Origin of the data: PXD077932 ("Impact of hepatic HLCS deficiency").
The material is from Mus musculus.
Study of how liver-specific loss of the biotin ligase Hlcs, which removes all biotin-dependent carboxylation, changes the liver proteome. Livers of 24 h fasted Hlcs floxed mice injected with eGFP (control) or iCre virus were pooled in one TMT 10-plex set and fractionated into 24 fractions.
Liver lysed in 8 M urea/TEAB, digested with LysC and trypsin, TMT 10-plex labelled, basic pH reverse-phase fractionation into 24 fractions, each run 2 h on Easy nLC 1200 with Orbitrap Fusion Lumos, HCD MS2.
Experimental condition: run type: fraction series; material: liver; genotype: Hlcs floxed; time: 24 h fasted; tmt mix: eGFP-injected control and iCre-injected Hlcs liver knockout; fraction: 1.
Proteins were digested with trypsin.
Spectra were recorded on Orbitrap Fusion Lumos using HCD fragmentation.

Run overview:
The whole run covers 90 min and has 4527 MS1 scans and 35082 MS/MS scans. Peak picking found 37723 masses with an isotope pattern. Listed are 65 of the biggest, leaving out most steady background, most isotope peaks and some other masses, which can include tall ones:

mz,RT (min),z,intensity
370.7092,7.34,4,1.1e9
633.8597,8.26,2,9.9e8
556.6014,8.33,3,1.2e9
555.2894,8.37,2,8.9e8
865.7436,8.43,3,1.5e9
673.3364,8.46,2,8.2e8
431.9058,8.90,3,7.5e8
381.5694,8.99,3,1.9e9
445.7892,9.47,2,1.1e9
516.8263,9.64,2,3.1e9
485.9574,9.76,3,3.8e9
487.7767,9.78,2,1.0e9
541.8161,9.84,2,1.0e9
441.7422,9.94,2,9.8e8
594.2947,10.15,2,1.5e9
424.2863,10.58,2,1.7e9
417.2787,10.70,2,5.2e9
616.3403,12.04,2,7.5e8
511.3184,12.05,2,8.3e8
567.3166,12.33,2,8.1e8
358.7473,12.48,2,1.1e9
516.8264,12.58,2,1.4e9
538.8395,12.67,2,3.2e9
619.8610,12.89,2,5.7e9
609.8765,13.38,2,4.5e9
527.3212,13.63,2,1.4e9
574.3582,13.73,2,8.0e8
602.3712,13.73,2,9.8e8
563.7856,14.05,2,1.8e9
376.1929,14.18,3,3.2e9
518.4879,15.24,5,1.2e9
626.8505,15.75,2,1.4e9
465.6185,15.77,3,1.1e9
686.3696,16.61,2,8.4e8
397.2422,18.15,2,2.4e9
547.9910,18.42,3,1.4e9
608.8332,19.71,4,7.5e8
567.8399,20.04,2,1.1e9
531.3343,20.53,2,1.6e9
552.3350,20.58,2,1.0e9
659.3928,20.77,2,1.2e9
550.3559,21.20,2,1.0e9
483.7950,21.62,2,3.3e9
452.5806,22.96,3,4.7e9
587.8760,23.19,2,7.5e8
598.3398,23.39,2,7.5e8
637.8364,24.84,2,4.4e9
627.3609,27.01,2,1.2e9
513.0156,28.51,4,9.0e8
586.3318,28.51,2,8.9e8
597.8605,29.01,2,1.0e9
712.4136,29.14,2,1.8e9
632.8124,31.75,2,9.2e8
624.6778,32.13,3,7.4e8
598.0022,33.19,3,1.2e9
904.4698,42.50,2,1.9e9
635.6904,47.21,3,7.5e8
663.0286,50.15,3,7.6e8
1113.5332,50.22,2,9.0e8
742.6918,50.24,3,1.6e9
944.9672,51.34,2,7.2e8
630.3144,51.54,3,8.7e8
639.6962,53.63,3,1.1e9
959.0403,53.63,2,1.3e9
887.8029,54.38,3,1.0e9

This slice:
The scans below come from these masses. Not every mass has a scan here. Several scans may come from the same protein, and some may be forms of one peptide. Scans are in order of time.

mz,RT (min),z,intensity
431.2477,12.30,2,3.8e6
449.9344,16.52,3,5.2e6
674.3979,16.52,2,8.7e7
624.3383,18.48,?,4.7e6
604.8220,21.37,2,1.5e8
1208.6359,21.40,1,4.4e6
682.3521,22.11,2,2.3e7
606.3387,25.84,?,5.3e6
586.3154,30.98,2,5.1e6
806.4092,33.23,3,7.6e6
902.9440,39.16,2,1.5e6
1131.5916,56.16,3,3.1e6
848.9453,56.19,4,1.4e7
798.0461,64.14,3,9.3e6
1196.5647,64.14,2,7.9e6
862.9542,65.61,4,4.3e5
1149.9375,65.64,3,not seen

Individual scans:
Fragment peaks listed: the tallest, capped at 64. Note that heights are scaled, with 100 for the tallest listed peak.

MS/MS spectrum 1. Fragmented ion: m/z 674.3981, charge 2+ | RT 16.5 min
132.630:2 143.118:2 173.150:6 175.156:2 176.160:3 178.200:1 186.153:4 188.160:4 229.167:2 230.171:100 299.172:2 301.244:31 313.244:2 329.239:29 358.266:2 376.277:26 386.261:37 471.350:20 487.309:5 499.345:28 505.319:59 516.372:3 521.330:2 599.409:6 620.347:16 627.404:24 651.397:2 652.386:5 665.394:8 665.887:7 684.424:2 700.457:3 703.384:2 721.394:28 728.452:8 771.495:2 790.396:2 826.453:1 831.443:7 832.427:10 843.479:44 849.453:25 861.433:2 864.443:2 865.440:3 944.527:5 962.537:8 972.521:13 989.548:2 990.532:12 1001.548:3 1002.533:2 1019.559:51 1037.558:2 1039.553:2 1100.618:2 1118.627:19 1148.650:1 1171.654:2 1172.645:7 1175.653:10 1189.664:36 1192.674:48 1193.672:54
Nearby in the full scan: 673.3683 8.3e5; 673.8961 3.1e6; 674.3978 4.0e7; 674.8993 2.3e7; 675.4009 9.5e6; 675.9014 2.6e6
Top hit: (+229.16)-VGIQTDEK(+229.16) (confident)
Interpreted peaks:
intact tag 230.171
internal-GIQ 299.172
a1 301.244
b1 329.239
a2 358.266
y1 376.277
b2 386.261
a3 471.350
y2-H2O 487.309
b3 499.345
y2 505.319
a4 599.409
y3 620.347
b4 627.404
precursor-H2O²⁺ 665.394
precursor-NH3²⁺ 665.887
a5 700.457
y4-H2O 703.384
y4 721.394
b5 728.452
b6-NH3 826.453
y5-H2O 831.443
y5-NH3 832.427
b6 843.479
y5 849.453
y6-H2O 944.527
y6 962.537
b7 972.521
y7-H2O 1001.548
y7-NH3 1002.533
y7 1019.559

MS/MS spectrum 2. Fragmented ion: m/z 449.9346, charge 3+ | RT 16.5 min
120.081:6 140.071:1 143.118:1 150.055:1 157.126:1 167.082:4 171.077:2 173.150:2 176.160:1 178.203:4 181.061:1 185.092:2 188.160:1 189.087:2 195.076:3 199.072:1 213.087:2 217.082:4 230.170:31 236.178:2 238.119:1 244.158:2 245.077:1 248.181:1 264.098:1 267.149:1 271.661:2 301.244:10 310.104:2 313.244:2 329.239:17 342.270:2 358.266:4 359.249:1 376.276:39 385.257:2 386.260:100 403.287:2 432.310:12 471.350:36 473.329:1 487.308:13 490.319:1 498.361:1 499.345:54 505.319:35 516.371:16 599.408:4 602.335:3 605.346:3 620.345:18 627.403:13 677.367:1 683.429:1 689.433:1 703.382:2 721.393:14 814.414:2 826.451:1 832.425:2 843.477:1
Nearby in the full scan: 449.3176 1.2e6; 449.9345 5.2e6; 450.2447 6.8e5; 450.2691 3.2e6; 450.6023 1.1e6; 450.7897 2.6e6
Same neutral mass as scan 1, at another charge and at about the same time. Shared peaks include scan 1's b2, b3, b4, b6, y1, y2, y3 and y4.
Top hit: (+229.16)-VGIQTDEK(+229.16) (confident)
Interpreted peaks:
internal-TD-CO 189.087
internal-TD-H2O 199.072
internal-TD 217.082
intact tag 230.170
y2-H2O²⁺ 244.158
internal-DE 245.077
a1 301.244
b1 329.239
a2 358.266
y1-NH3 359.249
y1 376.276
b2 386.260
a3 471.350
y2-H2O 487.308
b3 499.345
y2 505.319
a4 599.408
y3-H2O 602.335
y3 620.345
b4 627.403
y4-H2O 703.382
y4 721.393
b6-NH3 826.451
y5-NH3 832.425
b6 843.477

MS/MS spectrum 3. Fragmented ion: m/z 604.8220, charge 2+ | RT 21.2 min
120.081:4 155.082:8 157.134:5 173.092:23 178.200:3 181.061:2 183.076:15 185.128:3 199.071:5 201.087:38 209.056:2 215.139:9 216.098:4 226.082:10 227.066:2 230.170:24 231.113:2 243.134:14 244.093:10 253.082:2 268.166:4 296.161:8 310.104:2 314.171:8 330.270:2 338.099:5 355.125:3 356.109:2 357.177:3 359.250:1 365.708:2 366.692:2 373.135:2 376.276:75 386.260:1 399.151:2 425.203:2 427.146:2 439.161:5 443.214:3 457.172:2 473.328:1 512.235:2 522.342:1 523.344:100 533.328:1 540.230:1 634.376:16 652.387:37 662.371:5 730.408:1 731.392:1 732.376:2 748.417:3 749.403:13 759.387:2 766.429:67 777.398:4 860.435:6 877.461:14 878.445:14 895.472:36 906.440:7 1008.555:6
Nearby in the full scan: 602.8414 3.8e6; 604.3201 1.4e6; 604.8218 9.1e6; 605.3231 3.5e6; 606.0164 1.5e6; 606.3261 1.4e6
Top hit: EALENEFK(+229.16) (confident)
Interpreted peaks:
Imm-F 120.081
internal-AL-CO 157.134
a2 173.092
b2-H2O 183.076
internal-AL 185.128
b2 201.087
internal-LE-CO 215.139
internal-EN-CO 216.098
internal-EN-H2O 226.082
intact tag 230.170
internal-LE 243.134
internal-EN 244.093
b3-H2O 296.161
b3 314.171
internal-ENE-H2O 355.125
internal-LEN 357.177
y1-NH3 359.250
internal-ENE 373.135
y1 376.276
b4-H2O 425.203
b4 443.214
y2 523.344
b5-NH3 540.230
y3-H2O 634.376
y3 652.387
y4-H2O 748.417
y4-NH3 749.403
y4 766.429
y5-H2O 877.461
y5-NH3 878.445
y5 895.472
y6 1008.555

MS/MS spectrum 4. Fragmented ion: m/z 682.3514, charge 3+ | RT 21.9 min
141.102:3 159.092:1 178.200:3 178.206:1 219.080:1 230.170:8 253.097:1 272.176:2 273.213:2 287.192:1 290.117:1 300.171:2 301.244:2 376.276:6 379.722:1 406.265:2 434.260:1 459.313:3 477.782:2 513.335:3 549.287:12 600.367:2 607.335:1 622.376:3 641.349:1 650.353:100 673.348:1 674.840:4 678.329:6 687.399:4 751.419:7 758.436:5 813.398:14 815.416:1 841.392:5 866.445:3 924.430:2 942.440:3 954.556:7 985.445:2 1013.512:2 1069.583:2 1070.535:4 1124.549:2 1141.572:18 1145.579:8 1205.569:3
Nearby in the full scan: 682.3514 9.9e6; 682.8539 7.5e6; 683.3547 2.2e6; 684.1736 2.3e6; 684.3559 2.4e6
Top hit: LWM(+15.99)AAMQQDPVASSHK(+229.16) (possible); or LWMAAM(+15.99)QQDPVASSHK(+229.16) (unlikely)
Interpreted peaks, assuming the first:
Imm-W 159.092
intact tag 230.170
a2 272.176
b2 300.171
y1 376.276
y5²⁺ 379.722
y7²⁺ 477.782
y2 513.335
y3 600.367
y4 687.399
y5 758.436
y7 954.556
y8 1069.583

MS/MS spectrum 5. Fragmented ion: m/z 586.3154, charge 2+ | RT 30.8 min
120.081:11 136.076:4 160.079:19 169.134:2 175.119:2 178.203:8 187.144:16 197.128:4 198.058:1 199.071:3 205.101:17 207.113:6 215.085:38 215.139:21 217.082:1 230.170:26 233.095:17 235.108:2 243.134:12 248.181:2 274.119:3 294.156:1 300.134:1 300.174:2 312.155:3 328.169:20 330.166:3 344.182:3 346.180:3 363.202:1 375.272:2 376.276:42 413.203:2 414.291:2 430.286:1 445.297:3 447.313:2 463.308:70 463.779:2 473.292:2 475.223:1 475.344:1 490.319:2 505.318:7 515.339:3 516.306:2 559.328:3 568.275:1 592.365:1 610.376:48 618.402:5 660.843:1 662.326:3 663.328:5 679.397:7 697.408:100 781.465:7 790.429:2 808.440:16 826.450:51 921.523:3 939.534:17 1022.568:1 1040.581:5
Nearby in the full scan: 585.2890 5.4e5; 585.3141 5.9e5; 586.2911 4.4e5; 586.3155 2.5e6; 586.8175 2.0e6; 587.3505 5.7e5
Top hit: MTLESFSK(+229.16) (confident)
Interpreted peaks:
Imm-F 120.081
internal-TL-CO 187.144
internal-TL-H2O 197.128
internal-ES-H2O 199.071
a2 205.101
internal-SF-CO 207.113
b2-H2O 215.085
internal-TL 215.139
internal-ES 217.082
intact tag 230.170
b2 233.095
internal-SF 235.108
internal-LE 243.134
internal-LES-H2O 312.155
b3-H2O 328.169
internal-LES 330.166
internal-TLE 344.182
b3 346.180
y1 376.276
y2-H2O 445.297
y2 463.308
b4 475.223
y3-H2O 592.365
y3 610.376
y4-H2O 679.397
y4 697.408
y5-H2O 808.440
y5 826.450
y6-H2O 921.523
y6 939.534
y7-H2O 1022.568
y7 1040.581

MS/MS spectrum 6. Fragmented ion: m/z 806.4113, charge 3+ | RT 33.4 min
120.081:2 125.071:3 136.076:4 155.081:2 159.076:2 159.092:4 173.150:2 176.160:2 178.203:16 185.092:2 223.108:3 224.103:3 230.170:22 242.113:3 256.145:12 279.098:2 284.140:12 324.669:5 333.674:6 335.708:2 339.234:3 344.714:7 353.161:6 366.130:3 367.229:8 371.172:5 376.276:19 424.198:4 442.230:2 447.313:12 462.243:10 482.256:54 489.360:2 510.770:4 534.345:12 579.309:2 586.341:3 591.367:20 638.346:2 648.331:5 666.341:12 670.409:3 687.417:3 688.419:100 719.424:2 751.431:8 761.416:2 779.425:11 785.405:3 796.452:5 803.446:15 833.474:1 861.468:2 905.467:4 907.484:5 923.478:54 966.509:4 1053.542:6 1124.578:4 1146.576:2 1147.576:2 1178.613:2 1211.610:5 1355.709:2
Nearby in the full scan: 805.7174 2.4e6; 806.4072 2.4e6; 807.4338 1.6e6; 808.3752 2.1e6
Top hit: no peptide assigned

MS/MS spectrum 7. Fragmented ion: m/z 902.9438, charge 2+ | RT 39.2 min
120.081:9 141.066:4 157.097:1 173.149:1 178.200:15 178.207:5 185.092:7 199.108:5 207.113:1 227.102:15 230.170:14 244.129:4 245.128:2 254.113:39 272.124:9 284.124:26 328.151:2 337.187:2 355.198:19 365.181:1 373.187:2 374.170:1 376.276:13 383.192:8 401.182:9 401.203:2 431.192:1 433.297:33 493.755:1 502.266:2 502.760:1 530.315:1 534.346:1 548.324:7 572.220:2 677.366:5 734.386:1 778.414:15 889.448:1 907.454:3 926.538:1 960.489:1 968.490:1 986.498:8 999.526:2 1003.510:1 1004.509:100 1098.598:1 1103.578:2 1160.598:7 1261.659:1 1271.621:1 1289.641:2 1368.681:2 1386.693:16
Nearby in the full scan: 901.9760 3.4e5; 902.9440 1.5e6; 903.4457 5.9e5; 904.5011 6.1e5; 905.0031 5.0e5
Top hit: (+42.01)-AASFPEGVPETEDGK(+229.16) (confident)
Interpreted peaks:
Imm-F 120.081
a2 157.097
b2 185.092
internal-PE-CO 199.108
internal-PE 227.102
intact tag 230.170
a3 244.129
internal-FP 245.128
b3-H2O 254.113
b3 272.124
internal-PEG 284.124
internal-PET 328.151
internal-FPE 374.170
y1 376.276
internal-PEGV 383.192
b4-H2O 401.182
internal-FPEG 431.192
y2 433.297
y7-H2O²⁺ 493.755
y7²⁺ 502.760
y3-H2O 530.315
y3 548.324
internal-PETED 572.220
y4 677.366
y5 778.414
y6-H2O 889.448
y6 907.454
y7-H2O 986.498
y7 1004.509
y8 1103.578
y9 1160.598
y10-H2O 1271.621
y10 1289.641
y11-H2O 1368.681
y11 1386.693

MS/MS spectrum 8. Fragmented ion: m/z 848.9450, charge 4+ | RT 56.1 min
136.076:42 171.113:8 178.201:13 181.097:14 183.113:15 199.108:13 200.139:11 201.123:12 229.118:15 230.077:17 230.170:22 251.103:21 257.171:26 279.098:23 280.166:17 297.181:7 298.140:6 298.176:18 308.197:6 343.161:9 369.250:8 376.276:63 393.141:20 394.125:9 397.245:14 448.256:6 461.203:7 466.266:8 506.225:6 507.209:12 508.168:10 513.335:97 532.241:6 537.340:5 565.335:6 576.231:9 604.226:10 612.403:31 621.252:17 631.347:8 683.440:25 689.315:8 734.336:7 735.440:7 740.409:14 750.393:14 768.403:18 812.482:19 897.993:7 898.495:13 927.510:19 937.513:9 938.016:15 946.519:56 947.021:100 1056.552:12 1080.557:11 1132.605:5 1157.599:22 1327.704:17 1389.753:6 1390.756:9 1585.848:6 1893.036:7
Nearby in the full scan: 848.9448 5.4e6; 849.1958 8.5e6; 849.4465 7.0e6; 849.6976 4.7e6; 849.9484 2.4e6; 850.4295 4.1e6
Top hit: LDYDNIPTVVFSHPPIGTVGLTEDEAVHK(+229.16) (confident)
Interpreted peaks:
Imm-Y 136.076
internal-IG 171.113
internal-PT-H2O 181.097
internal-PT 199.108
a2 201.123
b2 229.118
internal-DN 230.077
intact tag 230.170
internal-DY-CO 251.103
y2²⁺ 257.171
internal-DY 279.098
internal-PTV-H2O 280.166
internal-PTV 298.176
internal-PPI 308.197
internal-DNI 343.161
y1 376.276
internal-YDN 393.141
internal-DYD 394.125
internal-PTVV 397.245
internal-PPIGT 466.266
internal-YDNI 506.225
b4 507.209
internal-DYDN 508.168
y2 513.335
internal-PPIGTV 565.335
b5-NH3 604.226
y3 612.403
b5 621.252
y16³⁺ 631.347
y4 683.440
b6 734.336
y5 812.482
y15²⁺ 897.993
y15²⁺ iso1 898.495
y6 927.510
y16-H2O²⁺ 937.513
y16-H2O²⁺ iso1 938.016
y16²⁺ 946.519
y16²⁺ iso1 947.021
y7 1056.552
y8 1157.599
y10 1327.704

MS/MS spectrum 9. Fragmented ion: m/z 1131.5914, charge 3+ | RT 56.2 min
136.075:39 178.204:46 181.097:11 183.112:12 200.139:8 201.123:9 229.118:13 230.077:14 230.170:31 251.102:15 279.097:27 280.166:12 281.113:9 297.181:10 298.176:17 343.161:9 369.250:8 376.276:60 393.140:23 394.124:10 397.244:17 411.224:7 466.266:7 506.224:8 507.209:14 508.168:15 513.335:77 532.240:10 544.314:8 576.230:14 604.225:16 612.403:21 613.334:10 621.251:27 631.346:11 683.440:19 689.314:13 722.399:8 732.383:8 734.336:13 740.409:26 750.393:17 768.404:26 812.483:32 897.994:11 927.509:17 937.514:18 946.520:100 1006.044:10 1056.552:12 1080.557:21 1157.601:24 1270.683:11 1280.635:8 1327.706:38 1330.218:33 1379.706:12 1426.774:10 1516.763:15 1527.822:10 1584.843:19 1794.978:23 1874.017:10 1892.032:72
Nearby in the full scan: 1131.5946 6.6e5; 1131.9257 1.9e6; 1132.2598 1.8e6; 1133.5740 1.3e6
The same neutral mass as scan 8, in a different charge state and at about the same time. The peaks in common include that scan's y4, y5, y6, y7, y8, y10, y15²⁺ and y16²⁺.
Top hit: LDYDNIPTVVFSHPPIGTVGLTEDEAVHK(+229.16) (confident)
Interpreted peaks:
Imm-Y 136.075
a2 201.123
b2 229.118
internal-DN 230.077
intact tag 230.170
internal-DY-CO 251.102
internal-DY 279.097
internal-PTV-H2O 280.166
internal-PTV 298.176
internal-DNI 343.161
y1 376.276
internal-YDN 393.140
internal-DYD 394.124
internal-PTVV 397.244
internal-PPIGT 466.266
internal-YDNI 506.224
b4 507.209
internal-DYDN 508.168
y2 513.335
internal-PTVVF 544.314
b5-NH3 604.225
y3 612.403
b5 621.251
internal-PTVVFS 631.346
y4 683.440
b6 734.336
y5 812.483
y15²⁺ 897.994
y6 927.509
y16-H2O²⁺ 937.514
y16²⁺ 946.520
y17-H2O²⁺ 1006.044
y7 1056.552
y8 1157.601
y9 1270.683
y10 1327.706
y23²⁺ 1330.218
y11 1426.774
y12 1527.822
y13 1584.843
y15 1794.978
y16-H2O 1874.017
y16 1892.032

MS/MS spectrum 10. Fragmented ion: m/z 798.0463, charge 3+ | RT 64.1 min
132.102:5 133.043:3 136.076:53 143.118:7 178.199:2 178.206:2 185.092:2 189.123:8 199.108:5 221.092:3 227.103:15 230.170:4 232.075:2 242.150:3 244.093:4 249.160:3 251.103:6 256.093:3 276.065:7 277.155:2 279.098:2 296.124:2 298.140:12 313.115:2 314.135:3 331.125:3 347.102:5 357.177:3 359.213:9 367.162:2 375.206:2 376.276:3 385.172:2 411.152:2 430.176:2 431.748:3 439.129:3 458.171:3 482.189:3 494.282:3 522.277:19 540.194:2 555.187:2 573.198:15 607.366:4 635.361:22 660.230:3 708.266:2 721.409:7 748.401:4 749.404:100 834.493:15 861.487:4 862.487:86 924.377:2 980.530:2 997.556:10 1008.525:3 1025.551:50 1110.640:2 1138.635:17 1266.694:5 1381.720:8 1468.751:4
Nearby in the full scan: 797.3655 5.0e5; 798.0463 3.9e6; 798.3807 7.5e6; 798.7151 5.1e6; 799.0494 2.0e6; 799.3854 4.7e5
Top hit: (+229.16)-EYLNLYLQDSPEAC(+57.02)DYGL (confident)
Interpreted peaks:
y1 132.102
Imm-C(cam) 133.043
Imm-Y 136.076
internal-SP 185.092
y2 189.123
internal-PE-CO 199.108
internal-YG 221.092
internal-PE 227.103
intact tag 230.170
internal-AC(+57.02) 232.075
internal-LQ 242.150
internal-QD 244.093
internal-YL-CO 249.160
internal-DY-CO 251.103
internal-C(+57.02)D 276.065
internal-YL 277.155
internal-DY 279.098
internal-SPE-H2O 296.124
internal-PEA 298.140
internal-QDS-H2O 313.115
internal-SPE 314.135
internal-QDS 331.125
internal-AC(+57.02)D 347.102
internal-LQD 357.177
b1 359.213
internal-SPEA 385.172
internal-C(+57.02)DY 439.129
internal-PEAC(+57.02) 458.171
a2 494.282
b2 522.277
internal-PEAC(+57.02)D 573.198
a3 607.366
b3 635.361
a4 721.409
b4 749.404
a5 834.493
b5 862.487
y8 924.377
a6 997.556
b6-NH3 1008.525
b6 1025.551
a7 1110.640
b7 1138.635
b8 1266.694
b9 1381.720
b10 1468.751

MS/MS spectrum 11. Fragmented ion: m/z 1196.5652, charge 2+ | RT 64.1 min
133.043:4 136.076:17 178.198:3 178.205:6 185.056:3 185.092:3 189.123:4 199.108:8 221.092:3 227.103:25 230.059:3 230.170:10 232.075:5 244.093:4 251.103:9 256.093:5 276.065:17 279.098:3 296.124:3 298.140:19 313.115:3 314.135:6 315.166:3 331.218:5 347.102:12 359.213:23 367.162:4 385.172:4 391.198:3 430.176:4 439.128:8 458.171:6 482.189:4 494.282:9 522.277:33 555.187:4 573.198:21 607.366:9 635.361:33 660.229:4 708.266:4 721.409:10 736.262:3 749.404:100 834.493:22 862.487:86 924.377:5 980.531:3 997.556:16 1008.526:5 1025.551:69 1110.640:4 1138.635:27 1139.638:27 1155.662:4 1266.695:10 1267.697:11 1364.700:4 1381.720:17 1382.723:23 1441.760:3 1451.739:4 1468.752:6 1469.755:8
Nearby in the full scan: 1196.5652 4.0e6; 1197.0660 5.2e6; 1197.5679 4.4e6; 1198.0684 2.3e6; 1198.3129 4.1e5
Same neutral mass as scan 10, at another charge and at about the same time. Recurring here: scan 10's b5, b6, b7, b8, b9, b10, y2 and y8.
Top hit: (+229.16)-EYLNLYLQDSPEAC(+57.02)DYGL (confident)
Interpreted peaks:
Imm-C(cam) 133.043
Imm-Y 136.076
internal-SP 185.092
y2 189.123
internal-PE-CO 199.108
internal-YG 221.092
internal-PE 227.103
intact tag 230.170
internal-AC(+57.02) 232.075
internal-QD 244.093
internal-DY-CO 251.103
internal-C(+57.02)D 276.065
internal-DY 279.098
internal-SPE-H2O 296.124
internal-PEA 298.140
internal-SPE 314.135
a1 331.218
internal-AC(+57.02)D 347.102
b1 359.213
internal-SPEA 385.172
internal-YLN 391.198
internal-C(+57.02)DY 439.128
internal-PEAC(+57.02) 458.171
a2 494.282
b2 522.277
internal-PEAC(+57.02)D 573.198
a3 607.366
b3 635.361
a4 721.409
internal-PEAC(+57.02)DY 736.262
b4 749.404
a5 834.493
b5 862.487
y8 924.377
a6 997.556
b6-NH3 1008.526
b6 1025.551
a7 1110.640
b7 1138.635
b7 iso1 1139.638
b8 1266.695
b8 iso1 1267.697
b9-NH3 1364.700
b9 1381.720
b9 iso1 1382.723
b10-NH3 1451.739
b10 1468.752
b10 iso1 1469.755

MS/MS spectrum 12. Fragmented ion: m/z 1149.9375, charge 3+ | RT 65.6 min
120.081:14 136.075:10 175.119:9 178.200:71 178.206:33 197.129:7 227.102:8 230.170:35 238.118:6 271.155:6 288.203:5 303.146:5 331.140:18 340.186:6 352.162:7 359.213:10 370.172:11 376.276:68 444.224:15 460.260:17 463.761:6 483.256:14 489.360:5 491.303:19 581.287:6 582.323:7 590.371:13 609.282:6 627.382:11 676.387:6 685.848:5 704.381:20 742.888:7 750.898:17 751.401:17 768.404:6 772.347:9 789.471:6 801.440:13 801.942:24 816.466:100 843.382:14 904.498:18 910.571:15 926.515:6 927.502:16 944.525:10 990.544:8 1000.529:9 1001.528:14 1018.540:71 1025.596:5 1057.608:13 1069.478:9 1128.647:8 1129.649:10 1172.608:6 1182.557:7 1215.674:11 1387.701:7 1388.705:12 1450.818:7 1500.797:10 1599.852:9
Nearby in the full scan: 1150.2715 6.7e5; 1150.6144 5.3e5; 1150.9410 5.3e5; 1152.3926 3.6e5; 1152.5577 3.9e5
Top hit: (+229.16)-ETPFLSNPGTNLVFEDEISALQPEVDK(+229.16) (confident)
Interpreted peaks:
Imm-F 120.081
internal-PE 227.102
intact tag 230.170
b1 359.213
internal-NPGT 370.172
y1 376.276
b2 460.260
y6-H2O²⁺ 463.761
internal-PGTNL 483.256
y2 491.303
internal-PGTNLV 582.323
y3 590.371
a4 676.387
b4 704.381
y5 816.466
b6 904.498
y6-H2O 926.515
y6-NH3 927.502
y6 944.525
a7 990.544
b7-H2O 1000.529
b7 1018.540
y7 1057.608
y8 1128.647
y8 iso1 1129.649
b9 1172.608
y9 1215.674
b11 1387.701
b11 iso1 1388.705
b12 1500.797
b13 1599.852

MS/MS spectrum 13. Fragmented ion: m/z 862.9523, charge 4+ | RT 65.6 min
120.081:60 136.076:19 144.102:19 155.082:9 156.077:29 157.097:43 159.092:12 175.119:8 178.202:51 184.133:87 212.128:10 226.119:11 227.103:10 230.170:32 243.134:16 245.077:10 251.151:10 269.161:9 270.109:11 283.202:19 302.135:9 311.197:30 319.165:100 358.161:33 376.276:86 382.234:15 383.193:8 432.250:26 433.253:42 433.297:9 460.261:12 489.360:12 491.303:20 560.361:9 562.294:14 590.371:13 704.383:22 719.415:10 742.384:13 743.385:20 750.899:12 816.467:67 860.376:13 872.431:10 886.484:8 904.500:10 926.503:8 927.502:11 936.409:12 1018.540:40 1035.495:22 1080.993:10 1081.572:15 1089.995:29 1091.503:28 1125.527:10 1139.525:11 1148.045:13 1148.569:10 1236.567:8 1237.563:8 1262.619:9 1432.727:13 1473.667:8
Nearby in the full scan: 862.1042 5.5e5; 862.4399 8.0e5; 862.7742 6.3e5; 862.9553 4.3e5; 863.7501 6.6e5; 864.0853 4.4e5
Top hit: (+229.16)-ETPFLSNPGTNLVFEDEISALQPEVDK(+229.16) via the M+1 peak (likely); or (+229.16)-ETPFLSNPGTN(+0.98)LVFEDEISALQPEVDK(+229.16) (unlikely); or (+229.16)-ETPFLSNPGTNLVFEDEISALQ(+0.98)PEVDK(+229.16) (unlikely)
Interpreted peaks, assuming the first:
Imm-F 120.081
intact tag 230.170
internal-DEI 358.161
y1 376.276
b2 460.261
y2 491.303
y3 590.371
b4 704.383
y4 719.415
y5 816.467
b6-H2O 886.484
b6 904.500
y6-NH3 927.502
b7 1018.540

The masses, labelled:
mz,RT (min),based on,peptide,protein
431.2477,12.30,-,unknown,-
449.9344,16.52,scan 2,(+229.16)-VGIQTDEK(+229.16),Gsr
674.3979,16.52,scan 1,(+229.16)-VGIQTDEK(+229.16),Gsr
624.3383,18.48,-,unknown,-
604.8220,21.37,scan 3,EALENEFK(+229.16),Gsto1
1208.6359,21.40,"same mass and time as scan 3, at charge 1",EALENEFK(+229.16),Gsto1
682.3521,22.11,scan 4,LWM(+15.99)AAMQQDPVASSHK(+229.16) (site uncertain),Gsto1
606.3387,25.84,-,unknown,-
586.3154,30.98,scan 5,MTLESFSK(+229.16),Gsto1
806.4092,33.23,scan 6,unknown,-
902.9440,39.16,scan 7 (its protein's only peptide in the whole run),(+42.01)-AASFPEGVPETEDGK(+229.16),Mettl2 (rests on one peptide)
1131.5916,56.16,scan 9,LDYDNIPTVVFSHPPIGTVGLTEDEAVHK(+229.16),Gsr
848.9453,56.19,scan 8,LDYDNIPTVVFSHPPIGTVGLTEDEAVHK(+229.16),Gsr
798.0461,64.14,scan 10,(+229.16)-EYLNLYLQDSPEAC(+57.02)DYGL,Gsto1
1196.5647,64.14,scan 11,(+229.16)-EYLNLYLQDSPEAC(+57.02)DYGL,Gsto1
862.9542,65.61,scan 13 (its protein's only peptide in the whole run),(+229.16)-ETPFLSNPGTNLVFEDEISALQPEVDK(+229.16) via the M+1 peak (uncertain),Nt5e (rests on one peptide)
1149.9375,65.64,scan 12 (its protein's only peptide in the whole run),(+229.16)-ETPFLSNPGTNLVFEDEISALQPEVDK(+229.16),Nt5e (rests on one peptide)

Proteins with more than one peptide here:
- Scans 1, 2, 8 and 9: 2 peptides of Glutathione reductase, mitochondrial (Gsr, P47791). These scans cover residues 325-332 and 384-412 of its 500 residues.
- Scans 3, 4, 5, 10 and 11: 4 peptides of Glutathione S-transferase omega-1 (Gsto1, O09131). These scans cover residues 115-122, 144-151, 200-215 and 223-240 of its 240 residues.